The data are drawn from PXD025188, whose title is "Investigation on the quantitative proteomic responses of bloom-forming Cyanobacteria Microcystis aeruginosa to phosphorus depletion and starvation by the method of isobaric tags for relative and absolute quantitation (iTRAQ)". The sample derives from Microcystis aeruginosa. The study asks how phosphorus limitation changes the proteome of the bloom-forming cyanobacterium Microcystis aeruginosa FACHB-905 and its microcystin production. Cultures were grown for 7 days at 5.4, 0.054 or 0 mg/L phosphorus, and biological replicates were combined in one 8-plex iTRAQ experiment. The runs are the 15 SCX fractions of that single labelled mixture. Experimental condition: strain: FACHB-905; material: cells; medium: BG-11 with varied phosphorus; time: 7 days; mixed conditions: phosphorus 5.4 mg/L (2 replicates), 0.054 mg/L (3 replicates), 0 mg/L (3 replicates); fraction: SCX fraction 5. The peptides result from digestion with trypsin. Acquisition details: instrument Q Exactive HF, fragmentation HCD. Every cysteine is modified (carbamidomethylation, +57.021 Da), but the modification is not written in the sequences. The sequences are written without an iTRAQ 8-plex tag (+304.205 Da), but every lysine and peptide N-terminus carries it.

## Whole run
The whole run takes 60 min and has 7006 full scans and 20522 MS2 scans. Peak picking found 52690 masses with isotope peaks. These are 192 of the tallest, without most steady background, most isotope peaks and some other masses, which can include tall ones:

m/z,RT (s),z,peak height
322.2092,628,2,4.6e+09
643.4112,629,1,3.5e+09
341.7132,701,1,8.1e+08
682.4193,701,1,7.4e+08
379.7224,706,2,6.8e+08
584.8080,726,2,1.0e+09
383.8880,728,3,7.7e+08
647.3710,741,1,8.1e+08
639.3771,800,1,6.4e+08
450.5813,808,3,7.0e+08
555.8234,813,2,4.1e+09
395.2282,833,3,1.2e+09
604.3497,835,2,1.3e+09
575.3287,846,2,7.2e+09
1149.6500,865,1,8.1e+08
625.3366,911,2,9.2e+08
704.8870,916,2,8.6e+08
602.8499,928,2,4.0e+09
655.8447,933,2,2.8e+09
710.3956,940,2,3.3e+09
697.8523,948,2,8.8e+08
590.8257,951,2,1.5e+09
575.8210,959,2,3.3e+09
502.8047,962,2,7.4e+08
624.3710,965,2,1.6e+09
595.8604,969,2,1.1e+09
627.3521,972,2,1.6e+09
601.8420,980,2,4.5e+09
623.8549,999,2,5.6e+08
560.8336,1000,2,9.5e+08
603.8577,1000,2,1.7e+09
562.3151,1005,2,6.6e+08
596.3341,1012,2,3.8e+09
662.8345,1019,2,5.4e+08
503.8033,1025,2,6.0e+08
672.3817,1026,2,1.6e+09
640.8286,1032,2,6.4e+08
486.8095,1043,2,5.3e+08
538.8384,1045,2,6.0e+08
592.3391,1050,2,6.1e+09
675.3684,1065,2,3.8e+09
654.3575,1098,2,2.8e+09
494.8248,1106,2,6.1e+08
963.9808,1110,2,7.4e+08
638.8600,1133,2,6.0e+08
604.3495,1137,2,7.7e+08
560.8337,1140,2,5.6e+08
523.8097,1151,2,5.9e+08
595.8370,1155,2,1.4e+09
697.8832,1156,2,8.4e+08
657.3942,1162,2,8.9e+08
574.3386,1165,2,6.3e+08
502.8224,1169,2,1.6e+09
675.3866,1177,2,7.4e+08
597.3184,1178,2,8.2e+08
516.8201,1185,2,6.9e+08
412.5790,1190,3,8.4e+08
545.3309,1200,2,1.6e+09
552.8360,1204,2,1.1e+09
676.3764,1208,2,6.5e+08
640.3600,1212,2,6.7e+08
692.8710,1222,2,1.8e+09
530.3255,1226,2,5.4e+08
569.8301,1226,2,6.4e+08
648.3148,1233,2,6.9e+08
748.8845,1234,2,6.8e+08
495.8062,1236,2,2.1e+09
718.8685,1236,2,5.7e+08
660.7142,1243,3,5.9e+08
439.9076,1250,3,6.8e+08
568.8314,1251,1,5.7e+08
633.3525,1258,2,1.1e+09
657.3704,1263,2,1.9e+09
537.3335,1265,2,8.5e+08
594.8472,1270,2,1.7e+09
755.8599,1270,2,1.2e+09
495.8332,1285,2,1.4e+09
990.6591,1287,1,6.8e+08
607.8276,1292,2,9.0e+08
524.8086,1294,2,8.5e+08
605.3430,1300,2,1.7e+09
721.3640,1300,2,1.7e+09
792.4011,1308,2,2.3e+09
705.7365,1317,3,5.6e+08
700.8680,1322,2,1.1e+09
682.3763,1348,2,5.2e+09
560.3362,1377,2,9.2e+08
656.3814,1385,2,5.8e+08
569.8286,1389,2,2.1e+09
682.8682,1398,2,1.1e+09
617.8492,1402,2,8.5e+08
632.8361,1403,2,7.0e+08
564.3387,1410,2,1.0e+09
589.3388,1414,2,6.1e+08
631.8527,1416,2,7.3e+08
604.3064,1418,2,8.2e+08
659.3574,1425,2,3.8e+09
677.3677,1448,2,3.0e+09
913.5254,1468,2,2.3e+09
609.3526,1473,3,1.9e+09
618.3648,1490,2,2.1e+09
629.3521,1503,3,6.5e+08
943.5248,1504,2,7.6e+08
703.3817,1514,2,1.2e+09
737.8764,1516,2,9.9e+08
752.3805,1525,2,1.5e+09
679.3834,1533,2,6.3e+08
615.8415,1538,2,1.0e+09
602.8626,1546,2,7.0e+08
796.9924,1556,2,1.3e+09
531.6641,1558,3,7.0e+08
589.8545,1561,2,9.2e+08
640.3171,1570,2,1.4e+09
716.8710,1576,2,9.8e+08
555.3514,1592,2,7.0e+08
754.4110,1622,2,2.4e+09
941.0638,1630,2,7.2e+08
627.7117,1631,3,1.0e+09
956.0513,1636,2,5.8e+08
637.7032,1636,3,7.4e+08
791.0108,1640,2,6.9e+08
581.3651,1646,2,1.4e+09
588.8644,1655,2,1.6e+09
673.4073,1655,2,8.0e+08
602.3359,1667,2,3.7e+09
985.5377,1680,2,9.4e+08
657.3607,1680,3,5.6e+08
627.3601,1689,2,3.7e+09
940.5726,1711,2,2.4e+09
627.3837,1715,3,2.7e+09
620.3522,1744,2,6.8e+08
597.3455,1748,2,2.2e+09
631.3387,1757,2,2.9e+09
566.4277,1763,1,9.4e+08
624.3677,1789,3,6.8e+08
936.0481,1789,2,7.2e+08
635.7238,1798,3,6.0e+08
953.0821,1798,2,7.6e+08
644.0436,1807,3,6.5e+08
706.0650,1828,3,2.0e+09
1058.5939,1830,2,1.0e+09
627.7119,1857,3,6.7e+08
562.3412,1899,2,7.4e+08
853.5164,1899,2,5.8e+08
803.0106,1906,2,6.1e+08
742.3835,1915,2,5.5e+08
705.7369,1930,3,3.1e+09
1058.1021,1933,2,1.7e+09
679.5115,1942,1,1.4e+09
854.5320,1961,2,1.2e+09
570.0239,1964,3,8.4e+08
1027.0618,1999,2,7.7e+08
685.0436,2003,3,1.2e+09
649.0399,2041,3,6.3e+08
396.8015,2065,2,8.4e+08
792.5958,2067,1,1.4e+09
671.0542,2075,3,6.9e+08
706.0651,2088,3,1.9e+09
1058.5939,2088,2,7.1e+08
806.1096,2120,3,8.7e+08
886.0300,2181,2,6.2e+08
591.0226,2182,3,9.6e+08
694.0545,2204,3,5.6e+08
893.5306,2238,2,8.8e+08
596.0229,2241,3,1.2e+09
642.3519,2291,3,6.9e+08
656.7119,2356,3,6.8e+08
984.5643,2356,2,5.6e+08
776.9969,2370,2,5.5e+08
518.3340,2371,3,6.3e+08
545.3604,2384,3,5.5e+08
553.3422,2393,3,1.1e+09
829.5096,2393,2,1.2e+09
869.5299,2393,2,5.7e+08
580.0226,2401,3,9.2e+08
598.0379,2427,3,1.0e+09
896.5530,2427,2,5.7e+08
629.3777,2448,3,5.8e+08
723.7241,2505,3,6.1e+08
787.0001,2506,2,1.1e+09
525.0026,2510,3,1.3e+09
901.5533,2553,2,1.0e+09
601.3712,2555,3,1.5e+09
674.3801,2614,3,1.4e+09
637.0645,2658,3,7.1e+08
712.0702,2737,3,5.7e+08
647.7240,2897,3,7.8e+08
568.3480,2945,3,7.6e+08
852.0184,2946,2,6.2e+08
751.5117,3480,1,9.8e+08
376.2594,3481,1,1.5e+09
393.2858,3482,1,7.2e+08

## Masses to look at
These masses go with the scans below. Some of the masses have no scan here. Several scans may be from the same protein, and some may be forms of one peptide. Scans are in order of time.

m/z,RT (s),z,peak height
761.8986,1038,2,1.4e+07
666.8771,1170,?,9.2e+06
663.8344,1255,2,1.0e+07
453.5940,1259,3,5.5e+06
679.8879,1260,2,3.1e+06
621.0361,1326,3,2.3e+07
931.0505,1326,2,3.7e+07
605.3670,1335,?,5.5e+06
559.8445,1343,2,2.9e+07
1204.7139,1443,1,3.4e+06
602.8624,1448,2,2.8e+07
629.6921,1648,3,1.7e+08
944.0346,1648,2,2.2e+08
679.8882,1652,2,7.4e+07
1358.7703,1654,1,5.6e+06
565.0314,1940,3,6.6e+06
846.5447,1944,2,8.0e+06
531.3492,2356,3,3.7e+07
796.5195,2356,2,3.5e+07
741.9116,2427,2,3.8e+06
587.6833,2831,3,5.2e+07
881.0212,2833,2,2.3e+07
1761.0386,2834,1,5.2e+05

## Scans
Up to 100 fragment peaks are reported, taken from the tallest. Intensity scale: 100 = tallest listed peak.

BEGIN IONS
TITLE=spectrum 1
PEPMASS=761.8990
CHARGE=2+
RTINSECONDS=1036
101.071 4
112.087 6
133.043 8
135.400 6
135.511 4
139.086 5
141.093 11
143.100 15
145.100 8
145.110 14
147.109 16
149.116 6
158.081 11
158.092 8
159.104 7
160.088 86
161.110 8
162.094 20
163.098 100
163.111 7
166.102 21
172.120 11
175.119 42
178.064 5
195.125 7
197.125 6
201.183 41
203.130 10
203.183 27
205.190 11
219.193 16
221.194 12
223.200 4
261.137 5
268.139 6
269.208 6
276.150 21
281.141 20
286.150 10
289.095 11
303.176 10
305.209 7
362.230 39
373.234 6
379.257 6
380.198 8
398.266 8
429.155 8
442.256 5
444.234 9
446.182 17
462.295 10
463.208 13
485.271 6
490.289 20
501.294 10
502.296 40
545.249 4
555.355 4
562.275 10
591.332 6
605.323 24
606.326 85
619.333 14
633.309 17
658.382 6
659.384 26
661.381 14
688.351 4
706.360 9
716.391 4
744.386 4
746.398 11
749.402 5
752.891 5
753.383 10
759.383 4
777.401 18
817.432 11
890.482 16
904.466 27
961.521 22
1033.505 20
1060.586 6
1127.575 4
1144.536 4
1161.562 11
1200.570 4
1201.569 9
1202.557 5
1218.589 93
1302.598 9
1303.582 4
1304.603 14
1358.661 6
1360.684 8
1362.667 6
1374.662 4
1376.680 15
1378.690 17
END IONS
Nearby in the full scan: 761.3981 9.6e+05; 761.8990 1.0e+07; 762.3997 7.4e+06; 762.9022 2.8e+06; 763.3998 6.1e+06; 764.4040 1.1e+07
Fragment annotation: y1 +R 175.119; y2 +Q 303.176; y3 +C 463.208; y4 +V 562.275; y5 +A 633.309; y6 +L 746.398; y7 +A 817.432; y8 +S 904.466; y9 +E 1033.505; y10 +Q 1161.562; b1 +G 362.230; b2 +Q 490.289; b3 +E 619.333; b4 +S 706.360; b5 +A 777.401; b6 +L 890.482; b7 +A 961.521; b8 +V 1060.586; y1-NH3 158.092; y2-NH3 286.150; y3-NH3 446.182; y4-NH3 545.249; y10-NH3 1144.536; b4-H2O 688.351; b5-H2O 759.383; a2 462.295; a3 591.332; a5 749.402; p-H2O^2 752.891; p-NH3^2 753.383; Imm-Q 101.071; Imm-R-NH3 112.087; Imm-C(cam) 133.043; tag ion 305.209
Possible identities: {"GQESALAVCQR": 0.99}

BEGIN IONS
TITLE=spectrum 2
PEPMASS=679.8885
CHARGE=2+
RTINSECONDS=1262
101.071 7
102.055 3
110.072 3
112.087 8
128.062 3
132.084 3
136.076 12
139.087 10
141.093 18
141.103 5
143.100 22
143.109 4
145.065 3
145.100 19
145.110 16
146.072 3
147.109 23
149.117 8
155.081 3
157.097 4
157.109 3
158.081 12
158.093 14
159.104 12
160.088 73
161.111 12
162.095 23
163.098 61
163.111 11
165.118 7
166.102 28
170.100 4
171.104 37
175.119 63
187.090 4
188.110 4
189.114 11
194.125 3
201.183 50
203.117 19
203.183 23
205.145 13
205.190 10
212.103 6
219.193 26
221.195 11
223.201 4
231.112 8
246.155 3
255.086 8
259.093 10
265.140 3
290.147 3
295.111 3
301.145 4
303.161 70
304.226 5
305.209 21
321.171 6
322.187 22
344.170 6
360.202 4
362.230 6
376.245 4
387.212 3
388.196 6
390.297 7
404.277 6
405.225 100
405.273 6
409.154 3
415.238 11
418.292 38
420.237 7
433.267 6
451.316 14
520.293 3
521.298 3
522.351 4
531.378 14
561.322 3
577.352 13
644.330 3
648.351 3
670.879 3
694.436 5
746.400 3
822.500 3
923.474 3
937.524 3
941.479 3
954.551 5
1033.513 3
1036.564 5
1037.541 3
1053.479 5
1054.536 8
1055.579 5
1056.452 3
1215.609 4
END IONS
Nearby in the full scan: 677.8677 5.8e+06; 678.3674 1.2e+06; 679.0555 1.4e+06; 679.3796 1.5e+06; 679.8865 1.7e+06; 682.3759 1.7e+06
Fragment annotation: y1 +R 175.119; y2 +F 322.187; y7 941.479; b1 +I 418.292; b2 +L 531.378; b3 +Y 694.436; b4 +Q 822.500; y1-H2O 157.109; y1-NH3 158.093; y3-H2O 405.225; y7-H2O 923.474; a1 390.297; p-H2O^2 670.879; Imm-Q 101.071; Imm-R-NH3 112.087; Imm-Y 136.076; tag ion 305.209
Possible identities: {"ILYQNTFR": 0.95}

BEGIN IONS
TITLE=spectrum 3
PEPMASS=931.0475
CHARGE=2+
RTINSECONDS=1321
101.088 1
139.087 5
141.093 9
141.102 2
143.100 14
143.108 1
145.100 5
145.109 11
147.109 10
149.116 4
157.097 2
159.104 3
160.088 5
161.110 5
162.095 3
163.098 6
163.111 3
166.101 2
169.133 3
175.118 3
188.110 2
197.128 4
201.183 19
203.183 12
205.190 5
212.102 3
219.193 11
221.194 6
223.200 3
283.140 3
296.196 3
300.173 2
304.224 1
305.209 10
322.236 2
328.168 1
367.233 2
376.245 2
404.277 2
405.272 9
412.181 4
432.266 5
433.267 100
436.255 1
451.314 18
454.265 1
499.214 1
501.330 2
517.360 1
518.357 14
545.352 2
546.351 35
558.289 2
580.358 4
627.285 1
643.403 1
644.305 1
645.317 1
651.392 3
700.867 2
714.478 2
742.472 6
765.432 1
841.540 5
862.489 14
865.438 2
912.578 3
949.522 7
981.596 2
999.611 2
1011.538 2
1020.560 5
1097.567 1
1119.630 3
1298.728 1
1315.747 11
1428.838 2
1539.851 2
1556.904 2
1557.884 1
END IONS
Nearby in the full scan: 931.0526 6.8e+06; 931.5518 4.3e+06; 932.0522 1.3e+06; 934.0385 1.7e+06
Fragment annotation: y1 +K 451.314; y2 +E 580.358; y3 +A 651.392; y4 +N 765.432; y5 +P 862.489; y6 +S 949.522; y7 +A 1020.560; y8 +V 1119.630; y10 +PV 1315.747; y11 +I 1428.838; b1 +Q 433.267; b2 +I 546.351; b3 +P 643.403; b4 +V 742.472; b5 +V 841.540; b6 +A 912.578; b7 +S 999.611; y10-NH3 1298.728; b7-H2O 981.596; a1 405.272; a2 518.357; a4 714.478; internal PV-CO 169.133; internal PV 197.128; internal PN 212.102; internal PNA 283.140; internal PVV 296.196; internal PVVA 367.233; internal PNAE 412.181; internal PVVAS 454.265; tag ion 305.209
Possible identities: {"QIPVVASPNAEK": 0.99}

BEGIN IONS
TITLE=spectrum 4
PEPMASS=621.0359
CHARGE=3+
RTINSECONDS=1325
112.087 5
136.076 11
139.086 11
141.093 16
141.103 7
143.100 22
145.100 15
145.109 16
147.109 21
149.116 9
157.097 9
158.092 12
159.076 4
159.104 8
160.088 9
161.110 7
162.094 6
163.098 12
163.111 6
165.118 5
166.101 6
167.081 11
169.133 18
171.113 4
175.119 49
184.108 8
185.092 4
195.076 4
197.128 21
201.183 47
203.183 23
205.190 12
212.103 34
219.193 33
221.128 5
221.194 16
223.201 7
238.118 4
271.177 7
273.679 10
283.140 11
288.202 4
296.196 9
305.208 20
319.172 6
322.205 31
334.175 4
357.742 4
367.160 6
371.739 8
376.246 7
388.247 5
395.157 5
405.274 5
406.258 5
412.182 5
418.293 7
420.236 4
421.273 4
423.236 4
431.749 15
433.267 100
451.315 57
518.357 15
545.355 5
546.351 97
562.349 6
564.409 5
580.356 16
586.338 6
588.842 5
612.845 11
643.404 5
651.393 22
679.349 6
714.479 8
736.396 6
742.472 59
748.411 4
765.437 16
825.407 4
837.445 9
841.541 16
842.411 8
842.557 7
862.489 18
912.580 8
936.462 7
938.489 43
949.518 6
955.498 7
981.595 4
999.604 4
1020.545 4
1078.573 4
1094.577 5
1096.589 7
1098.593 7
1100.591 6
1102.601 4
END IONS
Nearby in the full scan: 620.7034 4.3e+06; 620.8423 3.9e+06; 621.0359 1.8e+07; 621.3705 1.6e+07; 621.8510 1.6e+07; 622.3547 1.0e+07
The same neutral mass as scan 3, at another charge and at about the same time. Recurring here: that scan's b7, y1, y2, y3, y4, y5, y6 and y7.
Fragment annotation: y1 +K 451.315; y2 +E 580.356; y3 +A 651.393; y4 +N 765.437; y5 +P 862.489; y5^2 431.749; y6 +S 949.518; y7 +A 1020.545; b1 +Q 433.267; b2 +I 546.351; b3 +P 643.404; b4 +V 742.472; b5 +V 841.541; b6 +A 912.580; b7 +S 999.604; y2-H2O 562.349; y4-NH3 748.411; y5-NH3^2 423.236; y8-NH3 1102.601; b7-H2O 981.595; a1 405.274; a2 518.357; a4 714.479; internal PNA 283.140; internal PVV 296.196; internal PNAE 412.182; tag ion 305.208
Possible identities: {"QIPVVASPNAEK": 0.99}

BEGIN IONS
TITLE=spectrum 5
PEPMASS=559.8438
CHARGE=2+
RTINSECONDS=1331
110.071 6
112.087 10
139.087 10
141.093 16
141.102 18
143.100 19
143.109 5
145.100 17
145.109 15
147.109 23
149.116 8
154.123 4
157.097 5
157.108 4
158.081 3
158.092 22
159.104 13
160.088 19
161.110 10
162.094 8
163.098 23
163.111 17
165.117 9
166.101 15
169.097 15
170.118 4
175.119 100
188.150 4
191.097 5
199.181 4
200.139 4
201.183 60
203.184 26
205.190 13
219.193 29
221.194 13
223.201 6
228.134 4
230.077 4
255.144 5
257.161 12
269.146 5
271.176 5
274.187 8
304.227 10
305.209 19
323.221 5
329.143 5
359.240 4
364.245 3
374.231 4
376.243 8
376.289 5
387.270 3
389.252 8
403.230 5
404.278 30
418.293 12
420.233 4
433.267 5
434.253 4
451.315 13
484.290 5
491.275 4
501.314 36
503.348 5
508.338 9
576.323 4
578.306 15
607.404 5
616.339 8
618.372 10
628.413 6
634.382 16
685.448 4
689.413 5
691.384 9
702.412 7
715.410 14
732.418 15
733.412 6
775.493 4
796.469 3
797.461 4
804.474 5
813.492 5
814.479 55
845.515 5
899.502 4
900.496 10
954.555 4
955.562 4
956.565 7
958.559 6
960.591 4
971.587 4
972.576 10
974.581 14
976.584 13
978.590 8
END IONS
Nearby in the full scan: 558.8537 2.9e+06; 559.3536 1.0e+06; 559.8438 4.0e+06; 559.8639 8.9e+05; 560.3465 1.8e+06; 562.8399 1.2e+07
Fragment annotation: y1 +R 175.119; y2 +V 274.187; y3 +I 387.270; y4 +N 501.314; y5 +D 616.339; y6 +V 715.410; b1 +V 404.278; b2 +V 503.348; b3 +D 618.372; b4 +N 732.418; b5 +I 845.515; y1-H2O 157.108; y1-NH3 158.092; y2-NH3 257.161; y4-NH3 484.290; a1 376.289; internal VDN 329.143; Imm-R-NH3 112.087
Possible identities: {"VVDNIVR": 0.99}

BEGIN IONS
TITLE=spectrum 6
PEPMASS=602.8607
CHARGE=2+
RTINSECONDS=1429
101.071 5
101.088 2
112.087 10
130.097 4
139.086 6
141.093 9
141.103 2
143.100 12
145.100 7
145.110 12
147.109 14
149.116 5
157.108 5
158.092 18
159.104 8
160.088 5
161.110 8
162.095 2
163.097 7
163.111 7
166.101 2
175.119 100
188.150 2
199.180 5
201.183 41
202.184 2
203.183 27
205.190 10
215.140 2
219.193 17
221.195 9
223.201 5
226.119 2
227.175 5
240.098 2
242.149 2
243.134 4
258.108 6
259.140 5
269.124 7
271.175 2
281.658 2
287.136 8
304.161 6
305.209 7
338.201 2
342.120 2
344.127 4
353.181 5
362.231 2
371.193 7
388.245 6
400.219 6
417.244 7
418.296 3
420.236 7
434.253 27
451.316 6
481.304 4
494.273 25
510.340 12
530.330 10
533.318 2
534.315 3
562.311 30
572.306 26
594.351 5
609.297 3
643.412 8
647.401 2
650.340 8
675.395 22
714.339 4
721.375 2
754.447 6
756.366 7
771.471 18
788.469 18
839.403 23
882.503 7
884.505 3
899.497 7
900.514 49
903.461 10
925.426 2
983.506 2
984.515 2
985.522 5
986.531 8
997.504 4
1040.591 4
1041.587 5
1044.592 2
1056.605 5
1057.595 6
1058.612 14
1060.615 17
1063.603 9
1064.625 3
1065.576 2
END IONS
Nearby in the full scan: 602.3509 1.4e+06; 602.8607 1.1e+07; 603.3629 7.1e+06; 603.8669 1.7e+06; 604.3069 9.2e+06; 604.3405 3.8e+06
Fragment annotation: y1 +R 175.119; y2 +E 304.161; y3 +L 417.244; y4 +L 530.330; y5 +I 643.412; y6 +Q 771.471; b1 +E 434.253; b2 +Q 562.311; b3 +I 675.395; b4 +L 788.469; y1-H2O 157.108; y1-NH3 158.092; y2-NH3 287.136; y3-NH3 400.219; y6-NH3 754.447; a2 534.315; a3 647.401; p-NH3^2 594.351; Imm-Q 101.071; Imm-R-NH3 112.087; tag ion 305.209
Possible identities: {"EQILLER": 0.99}

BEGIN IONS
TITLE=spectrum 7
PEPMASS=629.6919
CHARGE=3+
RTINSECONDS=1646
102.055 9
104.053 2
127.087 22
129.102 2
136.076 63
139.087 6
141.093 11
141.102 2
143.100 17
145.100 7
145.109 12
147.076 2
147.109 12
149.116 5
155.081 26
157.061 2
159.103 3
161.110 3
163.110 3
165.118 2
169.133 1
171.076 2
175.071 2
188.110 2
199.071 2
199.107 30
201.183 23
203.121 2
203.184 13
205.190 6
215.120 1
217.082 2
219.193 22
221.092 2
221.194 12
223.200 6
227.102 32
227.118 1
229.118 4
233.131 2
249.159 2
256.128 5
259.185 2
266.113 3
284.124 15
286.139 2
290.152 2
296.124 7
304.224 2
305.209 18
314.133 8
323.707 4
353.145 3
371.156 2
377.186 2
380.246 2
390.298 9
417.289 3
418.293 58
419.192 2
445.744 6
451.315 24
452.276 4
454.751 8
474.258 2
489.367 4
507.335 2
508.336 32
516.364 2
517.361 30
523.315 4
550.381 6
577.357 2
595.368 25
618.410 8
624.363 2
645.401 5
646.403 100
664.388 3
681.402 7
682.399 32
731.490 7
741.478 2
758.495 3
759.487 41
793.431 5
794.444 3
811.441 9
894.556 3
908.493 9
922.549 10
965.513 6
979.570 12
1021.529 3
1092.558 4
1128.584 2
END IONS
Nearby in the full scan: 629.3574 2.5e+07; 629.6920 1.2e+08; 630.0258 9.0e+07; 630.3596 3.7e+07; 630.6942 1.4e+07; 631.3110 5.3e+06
Fragment annotation: y1 +K 451.315; y2 +G 508.336; y3 +S 595.368; y4 +S 682.399; y5 +E 811.441; y6 +P 908.493; y6^2 454.751; y7 +G 965.513; y8 +Y 1128.584; b1 +I 418.293; b2 +V 517.361; b3 +E 646.403; b4 +I 759.487; b5 +Y 922.549; b6 +G 979.570; y3-H2O 577.357; y4-H2O 664.388; y5-H2O 793.431; y6-H2O^2 445.744; y7-H2O^2 474.258; b4-H2O 741.478; a1 390.298; a2 489.367; a3 618.410; a4 731.490; a5 894.556; internal GP-CO 127.087; internal SS-CO 147.076; internal GP 155.081; internal SS-H2O 157.061; internal SS 175.071; internal ES-H2O 199.071; internal PE-CO 199.107; internal ES 217.082; internal YG 221.092; internal PE 227.102; internal VE 229.118; internal GPE-H2O 266.113; internal GPE 284.124; internal PES-H2O 296.124; internal PES 314.133; internal GPES 371.156; Imm-E 102.055; Imm-Y 136.076; tag ion 305.209
Possible identities: {"IVEIYGPESSGK": 0.99}

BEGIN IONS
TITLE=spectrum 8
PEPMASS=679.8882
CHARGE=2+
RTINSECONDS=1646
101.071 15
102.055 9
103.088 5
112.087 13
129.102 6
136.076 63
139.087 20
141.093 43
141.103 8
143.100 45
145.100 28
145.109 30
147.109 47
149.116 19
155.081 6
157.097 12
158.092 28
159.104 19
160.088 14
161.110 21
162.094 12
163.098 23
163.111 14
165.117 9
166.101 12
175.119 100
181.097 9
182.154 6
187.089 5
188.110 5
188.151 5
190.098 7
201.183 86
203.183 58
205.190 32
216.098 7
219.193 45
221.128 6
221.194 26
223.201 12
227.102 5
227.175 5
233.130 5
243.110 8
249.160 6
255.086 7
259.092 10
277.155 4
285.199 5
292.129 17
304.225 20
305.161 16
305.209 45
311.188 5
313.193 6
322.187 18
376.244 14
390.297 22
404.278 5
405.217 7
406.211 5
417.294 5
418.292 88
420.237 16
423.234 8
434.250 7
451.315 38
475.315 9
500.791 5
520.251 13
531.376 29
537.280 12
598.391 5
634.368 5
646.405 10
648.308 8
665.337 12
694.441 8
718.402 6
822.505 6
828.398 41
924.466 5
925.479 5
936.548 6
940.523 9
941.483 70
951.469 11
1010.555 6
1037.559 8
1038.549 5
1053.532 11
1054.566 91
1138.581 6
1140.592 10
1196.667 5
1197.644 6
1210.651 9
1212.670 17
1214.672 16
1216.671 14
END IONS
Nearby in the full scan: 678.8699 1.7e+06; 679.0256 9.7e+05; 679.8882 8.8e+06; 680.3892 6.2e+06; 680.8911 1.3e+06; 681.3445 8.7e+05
The same precursor as scan 2, but 6 min later. Recurring here: that scan's b1, b2, b3, b4, y1, y2 and y7.
Fragment annotation: y1 +R 175.119; y2 +F 322.187; y3 +T 423.234; y4 +N 537.280; y5 +Q 665.337; y6 +Y 828.398; y7 +L 941.483; b1 +I 418.292; b2 +L 531.376; b3 +Y 694.441; b4 +Q 822.505; b5 +N 936.548; y1-NH3 158.092; y2-NH3 305.161; y3-H2O 405.217; y3-NH3 406.211; y4-NH3 520.251; y5-NH3 648.308; y7-NH3 924.466; a1 390.297; Imm-Q 101.071; Imm-R-NH3 112.087; Imm-Y 136.076
Possible identities: {"ILYQNTFR": 0.99}

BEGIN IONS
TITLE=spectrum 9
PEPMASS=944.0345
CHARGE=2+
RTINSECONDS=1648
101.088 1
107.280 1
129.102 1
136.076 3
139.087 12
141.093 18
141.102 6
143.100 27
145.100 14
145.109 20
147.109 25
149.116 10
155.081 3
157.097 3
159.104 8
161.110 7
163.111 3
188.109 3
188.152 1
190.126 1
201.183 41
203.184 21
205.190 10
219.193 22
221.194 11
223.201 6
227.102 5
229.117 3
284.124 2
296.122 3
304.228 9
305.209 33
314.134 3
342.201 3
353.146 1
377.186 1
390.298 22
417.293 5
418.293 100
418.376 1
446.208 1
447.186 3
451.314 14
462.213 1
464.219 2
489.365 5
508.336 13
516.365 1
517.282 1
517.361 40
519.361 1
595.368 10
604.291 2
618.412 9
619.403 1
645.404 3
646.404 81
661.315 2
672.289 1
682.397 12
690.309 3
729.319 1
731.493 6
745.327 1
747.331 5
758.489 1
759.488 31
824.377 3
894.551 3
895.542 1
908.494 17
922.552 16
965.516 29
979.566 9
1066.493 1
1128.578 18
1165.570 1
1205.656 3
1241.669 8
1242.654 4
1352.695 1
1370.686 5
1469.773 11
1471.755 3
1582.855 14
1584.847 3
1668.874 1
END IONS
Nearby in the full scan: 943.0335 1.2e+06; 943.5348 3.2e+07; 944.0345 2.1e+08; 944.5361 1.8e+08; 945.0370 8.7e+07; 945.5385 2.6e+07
Same neutral mass as scan 7, at another charge and at about the same time. The peaks in common include scan 7's b6, y1, y2, y3, y4, y6, y7 and y8.
Fragment annotation: y1 +K 451.314; y2 +G 508.336; y3 +S 595.368; y4 +S 682.397; y6 +PE 908.494; y7 +G 965.516; y8 +Y 1128.578; y9 +I 1241.669; y10 +E 1370.686; y11 +V 1469.773; b1 +I 418.293; b2 +V 517.361; b3 +E 646.404; b4 +I 759.488; b5 +Y 922.552; b6 +G 979.566; b8 +PE 1205.656; y10-H2O 1352.695; a1 390.298; a2 489.365; a3 618.412; a4 731.493; a5 894.551; internal GP 155.081; internal PE 227.102; internal VE 229.117; internal GPE 284.124; internal PES-H2O 296.122; internal PES 314.134; internal VEI 342.201; internal YGPE 447.186; Imm-Y 136.076; tag ion 305.209
Possible identities: {"IVEIYGPESSGK": 0.99}

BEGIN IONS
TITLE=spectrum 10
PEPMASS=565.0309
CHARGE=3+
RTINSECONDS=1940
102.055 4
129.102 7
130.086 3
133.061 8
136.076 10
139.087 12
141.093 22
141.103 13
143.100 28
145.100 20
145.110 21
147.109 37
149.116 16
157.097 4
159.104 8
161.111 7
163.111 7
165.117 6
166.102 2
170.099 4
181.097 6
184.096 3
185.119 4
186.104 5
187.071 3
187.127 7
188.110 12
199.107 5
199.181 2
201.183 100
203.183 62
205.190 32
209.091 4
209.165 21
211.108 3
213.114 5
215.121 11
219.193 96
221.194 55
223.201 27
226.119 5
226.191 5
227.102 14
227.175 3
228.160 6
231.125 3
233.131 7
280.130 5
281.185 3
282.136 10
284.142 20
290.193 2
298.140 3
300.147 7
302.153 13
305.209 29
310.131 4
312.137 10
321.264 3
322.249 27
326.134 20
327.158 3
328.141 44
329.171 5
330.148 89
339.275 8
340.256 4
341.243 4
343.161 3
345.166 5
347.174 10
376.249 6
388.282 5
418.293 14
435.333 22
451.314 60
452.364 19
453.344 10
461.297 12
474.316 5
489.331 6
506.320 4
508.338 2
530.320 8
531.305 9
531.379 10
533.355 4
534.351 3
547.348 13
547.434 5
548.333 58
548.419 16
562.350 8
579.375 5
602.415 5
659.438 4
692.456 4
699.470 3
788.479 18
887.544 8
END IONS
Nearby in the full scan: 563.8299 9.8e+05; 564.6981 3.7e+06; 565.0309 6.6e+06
Fragment annotation: y1 +K 451.314; y2 +Q 579.375; y2^2 290.193; y3 +I 692.456; b1 +L 418.293; b2 +I 531.379; b3 +A 602.415; b4 +G 659.438; b5 +E 788.479; b6 +V 887.544; y2-NH3 562.350; Imm-E 102.055; tag ion 305.209
Possible identities: {"LIAGEVLIQK via the M+1 peak": 0.90}

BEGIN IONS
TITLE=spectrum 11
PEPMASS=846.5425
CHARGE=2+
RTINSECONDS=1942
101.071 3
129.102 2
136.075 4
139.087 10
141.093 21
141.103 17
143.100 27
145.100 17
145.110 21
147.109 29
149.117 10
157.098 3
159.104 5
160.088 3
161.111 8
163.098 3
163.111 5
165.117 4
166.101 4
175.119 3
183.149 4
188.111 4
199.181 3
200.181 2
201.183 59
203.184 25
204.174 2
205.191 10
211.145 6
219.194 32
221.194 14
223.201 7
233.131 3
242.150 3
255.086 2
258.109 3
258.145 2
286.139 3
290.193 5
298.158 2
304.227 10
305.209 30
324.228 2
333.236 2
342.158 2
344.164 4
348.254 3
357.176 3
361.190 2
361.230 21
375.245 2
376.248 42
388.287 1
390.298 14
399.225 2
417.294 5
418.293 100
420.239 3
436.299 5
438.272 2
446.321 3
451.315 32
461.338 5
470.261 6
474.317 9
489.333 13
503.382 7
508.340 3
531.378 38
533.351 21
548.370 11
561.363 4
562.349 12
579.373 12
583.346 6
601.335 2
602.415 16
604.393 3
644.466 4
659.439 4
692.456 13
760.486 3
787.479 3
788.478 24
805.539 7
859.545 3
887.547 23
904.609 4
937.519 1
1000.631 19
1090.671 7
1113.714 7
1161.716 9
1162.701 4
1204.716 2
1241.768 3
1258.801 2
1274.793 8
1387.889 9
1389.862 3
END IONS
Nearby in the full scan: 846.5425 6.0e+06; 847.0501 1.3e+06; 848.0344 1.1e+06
Fragment annotation: y1 +K 451.315; y2 +Q 579.373; y3 +I 692.456; y4 +L 805.539; y5 +V 904.609; y7 +GE 1090.671; y8 +A 1161.716; y9 +I 1274.793; b1 +L 418.293; b2 +I 531.378; b3 +A 602.415; b4 +G 659.439; b5 +E 788.478; b6 +V 887.547; b7 +L 1000.631; b8 +I 1113.714; b9 +Q 1241.768; y2-H2O 561.363; y2-NH3 562.349; a1 390.298; a2 503.382; a5 760.486; a6 859.545; internal IAG 242.150; internal AGE 258.109; internal GEV 286.139; internal AGEV 357.176; internal GEVL 399.225; Imm-Q 101.071; tag ion 305.209
Possible identities: {"LIAGEVLIQK": 0.99}

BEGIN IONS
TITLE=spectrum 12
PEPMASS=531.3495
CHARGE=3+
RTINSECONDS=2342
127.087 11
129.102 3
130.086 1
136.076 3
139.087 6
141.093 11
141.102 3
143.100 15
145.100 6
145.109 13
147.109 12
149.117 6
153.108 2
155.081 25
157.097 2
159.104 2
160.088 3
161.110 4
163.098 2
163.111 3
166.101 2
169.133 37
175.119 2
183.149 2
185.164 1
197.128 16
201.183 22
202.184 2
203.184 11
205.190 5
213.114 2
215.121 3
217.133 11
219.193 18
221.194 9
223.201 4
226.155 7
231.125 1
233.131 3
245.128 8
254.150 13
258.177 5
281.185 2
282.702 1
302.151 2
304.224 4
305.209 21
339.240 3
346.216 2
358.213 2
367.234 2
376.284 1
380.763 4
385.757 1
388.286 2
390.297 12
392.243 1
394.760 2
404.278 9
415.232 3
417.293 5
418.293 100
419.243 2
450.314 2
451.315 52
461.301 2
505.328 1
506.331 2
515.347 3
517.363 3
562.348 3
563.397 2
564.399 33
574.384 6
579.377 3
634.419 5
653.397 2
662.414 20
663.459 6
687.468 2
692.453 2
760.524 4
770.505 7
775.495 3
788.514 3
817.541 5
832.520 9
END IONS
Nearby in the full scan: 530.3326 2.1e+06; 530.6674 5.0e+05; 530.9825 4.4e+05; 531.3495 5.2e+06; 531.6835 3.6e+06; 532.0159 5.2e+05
Fragment annotation: y1 +K 451.315; y2 +I 564.399; y2^2 282.702; y3 +V 663.459; y4 +P 760.524; y4^2 380.763; y5 +G 817.541; b1 +I 418.293; b2 +P 515.347; b3 +F 662.414; b4 +L 775.495; b5 +G 832.520; a1 390.297; a3 634.419; internal GPV 254.150; internal PFL 358.213; internal LGPV 367.234; internal PFLG 415.232; tag ion 305.209
Possible identities: {"IPFLGPVIK": 0.99}

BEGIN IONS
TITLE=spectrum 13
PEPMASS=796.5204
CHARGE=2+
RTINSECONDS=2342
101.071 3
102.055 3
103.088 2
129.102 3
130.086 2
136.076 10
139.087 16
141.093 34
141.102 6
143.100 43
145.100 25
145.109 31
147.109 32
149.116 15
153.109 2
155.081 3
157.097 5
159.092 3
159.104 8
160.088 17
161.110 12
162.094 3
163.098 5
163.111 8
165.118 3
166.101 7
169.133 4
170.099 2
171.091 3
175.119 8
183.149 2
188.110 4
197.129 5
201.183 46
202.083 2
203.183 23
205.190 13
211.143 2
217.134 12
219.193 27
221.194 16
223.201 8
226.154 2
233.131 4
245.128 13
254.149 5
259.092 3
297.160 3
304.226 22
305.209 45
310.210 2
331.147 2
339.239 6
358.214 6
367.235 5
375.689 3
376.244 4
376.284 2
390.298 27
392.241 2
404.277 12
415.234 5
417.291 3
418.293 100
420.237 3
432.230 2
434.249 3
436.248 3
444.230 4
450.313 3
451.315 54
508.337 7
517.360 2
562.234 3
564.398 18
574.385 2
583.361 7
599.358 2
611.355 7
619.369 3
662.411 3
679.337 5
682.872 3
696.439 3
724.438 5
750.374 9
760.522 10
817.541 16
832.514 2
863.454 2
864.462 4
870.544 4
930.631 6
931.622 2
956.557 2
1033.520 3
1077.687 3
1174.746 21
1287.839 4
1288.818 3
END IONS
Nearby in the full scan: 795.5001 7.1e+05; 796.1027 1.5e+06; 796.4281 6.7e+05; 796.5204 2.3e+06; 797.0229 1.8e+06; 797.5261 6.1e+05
The same neutral mass as scan 12, in a different charge state and at about the same time. Shared peaks include that scan's b1, b3, b5, y1, y2, y4 and y5.
Fragment annotation: y1 +K 451.315; y2 +I 564.398; y4 +PV 760.522; y5 +G 817.541; y6 +L 930.631; y7 +F 1077.687; y8 +P 1174.746; b1 +I 418.293; b3 +PF 662.411; b5 +LG 832.514; a1 390.298; internal GPV 254.149; internal PVI 310.210; internal PFLG 415.234; internal PFLGPV 611.355; tag ion 305.209
Possible identities: {"IPFLGPVIK": 0.99}

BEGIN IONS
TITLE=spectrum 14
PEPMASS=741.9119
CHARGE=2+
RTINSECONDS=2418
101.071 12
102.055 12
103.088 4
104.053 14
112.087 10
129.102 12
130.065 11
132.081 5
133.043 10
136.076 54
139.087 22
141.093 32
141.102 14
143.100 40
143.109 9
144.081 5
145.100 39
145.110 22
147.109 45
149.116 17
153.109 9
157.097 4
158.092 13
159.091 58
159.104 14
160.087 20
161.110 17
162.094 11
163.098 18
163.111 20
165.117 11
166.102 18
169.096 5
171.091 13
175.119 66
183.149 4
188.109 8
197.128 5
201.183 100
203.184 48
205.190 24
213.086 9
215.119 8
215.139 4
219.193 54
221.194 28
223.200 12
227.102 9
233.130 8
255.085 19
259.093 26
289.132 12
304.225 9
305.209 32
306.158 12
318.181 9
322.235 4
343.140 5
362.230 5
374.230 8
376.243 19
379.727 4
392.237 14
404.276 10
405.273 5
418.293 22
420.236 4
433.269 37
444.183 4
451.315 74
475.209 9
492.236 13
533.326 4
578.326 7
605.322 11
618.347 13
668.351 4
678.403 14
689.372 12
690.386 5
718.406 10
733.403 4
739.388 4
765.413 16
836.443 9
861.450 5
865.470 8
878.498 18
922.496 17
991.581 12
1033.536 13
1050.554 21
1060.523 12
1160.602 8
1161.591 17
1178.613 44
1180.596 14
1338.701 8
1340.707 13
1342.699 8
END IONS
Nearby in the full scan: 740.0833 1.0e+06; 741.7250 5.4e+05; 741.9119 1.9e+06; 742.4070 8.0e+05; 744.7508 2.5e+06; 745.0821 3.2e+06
Fragment annotation: y1 +R 175.119; y2 +M 306.158; y3 +W 492.236; y4 +L 605.322; y5 +L 718.406; y6 +F 865.470; y7 +G 922.496; y8 +Q 1050.554; b1 +Q 433.269; b3 +QG 618.347; b4 +F 765.413; b5 +L 878.498; b6 +L 991.581; y1-NH3 158.092; y2-NH3 289.132; y3-NH3 475.209; y8-NH3 1033.536; a1 405.273; a2 533.326; p-NH3^2 733.403; internal GFL 318.181; Imm-Q 101.071; Imm-M 104.053; Imm-R-NH3 112.087; Imm-W 159.091; tag ion 305.209
Possible identities: {"QQGFLLWMR": 0.99}

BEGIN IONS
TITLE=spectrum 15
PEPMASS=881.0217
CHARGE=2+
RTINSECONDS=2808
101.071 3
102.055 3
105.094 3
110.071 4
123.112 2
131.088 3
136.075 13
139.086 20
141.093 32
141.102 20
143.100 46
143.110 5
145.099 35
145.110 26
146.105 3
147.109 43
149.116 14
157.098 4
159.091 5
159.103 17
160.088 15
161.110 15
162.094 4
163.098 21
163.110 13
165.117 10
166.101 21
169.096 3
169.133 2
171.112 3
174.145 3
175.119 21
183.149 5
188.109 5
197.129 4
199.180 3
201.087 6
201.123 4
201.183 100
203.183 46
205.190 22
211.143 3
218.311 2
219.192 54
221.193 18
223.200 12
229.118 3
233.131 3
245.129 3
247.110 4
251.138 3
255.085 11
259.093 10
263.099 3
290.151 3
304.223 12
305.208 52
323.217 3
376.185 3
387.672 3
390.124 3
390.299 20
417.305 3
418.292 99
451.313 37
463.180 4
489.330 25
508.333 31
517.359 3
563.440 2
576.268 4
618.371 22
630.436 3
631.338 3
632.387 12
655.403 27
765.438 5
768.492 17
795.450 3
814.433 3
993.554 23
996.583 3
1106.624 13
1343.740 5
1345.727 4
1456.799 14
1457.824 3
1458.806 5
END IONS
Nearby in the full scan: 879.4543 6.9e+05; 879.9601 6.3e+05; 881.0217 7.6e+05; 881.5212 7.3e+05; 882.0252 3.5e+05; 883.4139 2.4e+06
Fragment annotation: y1 +K 451.313; y2 +G 508.333; y3 +F 655.403; y4 +I 768.492; y6 +DI 996.583; y9 +AEF 1343.740; b1 +I 418.292; b2 +A 489.330; b3 +E 618.371; b4 +F 765.438; b6 +DI 993.554; b7 +I 1106.624; a1 390.299; internal FDI 376.185; internal AEFD 463.180; Imm-E 102.055; tag ion 305.208
Possible identities: {"IAEFDIIFGK": 0.99}

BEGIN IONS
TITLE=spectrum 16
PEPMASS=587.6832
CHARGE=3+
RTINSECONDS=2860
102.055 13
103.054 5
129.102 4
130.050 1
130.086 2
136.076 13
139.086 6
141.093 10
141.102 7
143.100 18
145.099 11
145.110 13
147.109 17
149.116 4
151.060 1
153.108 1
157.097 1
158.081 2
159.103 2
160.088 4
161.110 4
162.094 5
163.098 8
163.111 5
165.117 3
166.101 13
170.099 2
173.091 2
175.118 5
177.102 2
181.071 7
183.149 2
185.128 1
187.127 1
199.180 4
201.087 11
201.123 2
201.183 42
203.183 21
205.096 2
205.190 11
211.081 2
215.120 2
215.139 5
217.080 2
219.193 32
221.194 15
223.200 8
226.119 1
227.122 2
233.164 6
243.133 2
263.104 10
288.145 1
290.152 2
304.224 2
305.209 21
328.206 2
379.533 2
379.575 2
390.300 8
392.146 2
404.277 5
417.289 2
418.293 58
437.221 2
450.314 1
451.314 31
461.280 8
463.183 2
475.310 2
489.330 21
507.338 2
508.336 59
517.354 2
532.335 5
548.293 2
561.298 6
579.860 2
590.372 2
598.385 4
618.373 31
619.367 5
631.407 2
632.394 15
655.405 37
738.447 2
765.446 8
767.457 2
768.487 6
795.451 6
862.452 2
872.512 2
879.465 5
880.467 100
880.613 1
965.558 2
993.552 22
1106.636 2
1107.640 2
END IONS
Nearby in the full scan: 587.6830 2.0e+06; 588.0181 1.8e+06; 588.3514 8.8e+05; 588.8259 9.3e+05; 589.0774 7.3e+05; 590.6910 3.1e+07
The same neutral mass as scan 15, in a different charge state. The peaks in common include that scan's b3, b4, b6, b7, y1, y2, y3 and y4.
Fragment annotation: y1 +K 451.314; y2 +G 508.336; y3 +F 655.405; y3^2 328.206; y4 +I 768.487; b1 +I 418.293; b2 +A 489.330; b3 +E 618.373; b4 +F 765.446; b5 +D 880.467; b6 +I 993.552; b7 +I 1106.636; b5-H2O 862.452; a1 390.300; a3 590.372; a6 965.558; internal AE-CO 173.091; internal FG-CO 177.102; internal AE 201.087; internal FG 205.096; internal FD 263.104; internal EFD 392.146; internal AEFD 463.183; Imm-E 102.055; tag ion 305.209; b7+i 1107.640
Possible identities: {"IAEFDIIFGK": 0.99}

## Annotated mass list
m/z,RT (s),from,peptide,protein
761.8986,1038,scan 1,GQESALAVCQR,Zn-dependent hydrolase (B0JV11)
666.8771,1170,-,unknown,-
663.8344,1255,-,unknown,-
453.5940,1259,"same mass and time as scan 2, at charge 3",ILYQNTFR,Putative restriction endonuclease domain-containing protein (B0JWG5)
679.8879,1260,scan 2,ILYQNTFR,Putative restriction endonuclease domain-containing protein (B0JWG5)
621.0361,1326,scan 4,QIPVVASPNAEK,Zn-dependent hydrolase (B0JV11)
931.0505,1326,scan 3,QIPVVASPNAEK,Zn-dependent hydrolase (B0JV11)
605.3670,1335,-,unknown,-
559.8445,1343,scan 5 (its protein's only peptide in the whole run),VVDNIVR,chlB (rests on one peptide)
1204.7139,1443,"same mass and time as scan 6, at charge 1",EQILLER,Putative restriction endonuclease domain-containing protein (B0JWG5)
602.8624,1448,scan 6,EQILLER,Putative restriction endonuclease domain-containing protein (B0JWG5)
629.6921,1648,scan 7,IVEIYGPESSGK,recA
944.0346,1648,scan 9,IVEIYGPESSGK,recA
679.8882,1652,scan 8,ILYQNTFR,Putative restriction endonuclease domain-containing protein (B0JWG5)
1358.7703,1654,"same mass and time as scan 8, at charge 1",ILYQNTFR,Putative restriction endonuclease domain-containing protein (B0JWG5)
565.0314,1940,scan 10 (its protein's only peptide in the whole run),LIAGEVLIQK via the M+1 peak,histidine kinase (B0JR80) (rests on one peptide)
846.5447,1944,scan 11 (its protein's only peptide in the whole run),LIAGEVLIQK,histidine kinase (B0JR80) (rests on one peptide)
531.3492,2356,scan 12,IPFLGPVIK,Zn-dependent hydrolase (B0JV11)
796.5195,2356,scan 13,IPFLGPVIK,Zn-dependent hydrolase (B0JV11)
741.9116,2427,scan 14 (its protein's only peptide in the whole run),QQGFLLWMR,NYN domain-containing protein (B0JSE8) (rests on one peptide)
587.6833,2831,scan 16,IAEFDIIFGK,recA
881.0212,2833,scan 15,IAEFDIIFGK,recA
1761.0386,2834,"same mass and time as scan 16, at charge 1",IAEFDIIFGK,recA

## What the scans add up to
- Scans 1, 3, 4, 12 and 13: 3 peptides of Zn-dependent hydrolase (MAE_15230, B0JV11). These scans cover residues 77-88 and 173-192 of its 260 residues.
- Scans 2, 6 and 8: 2 peptides of Putative restriction endonuclease domain-containing protein (MAE_18230, B0JWG5). These scans cover residues 120-127 and 203-209 of its 268 residues.
- Scans 7, 9, 15 and 16: 2 peptides of Protein RecA (recA, B0JV95). These scans cover residues 64-75 and 261-270 of its 355 residues.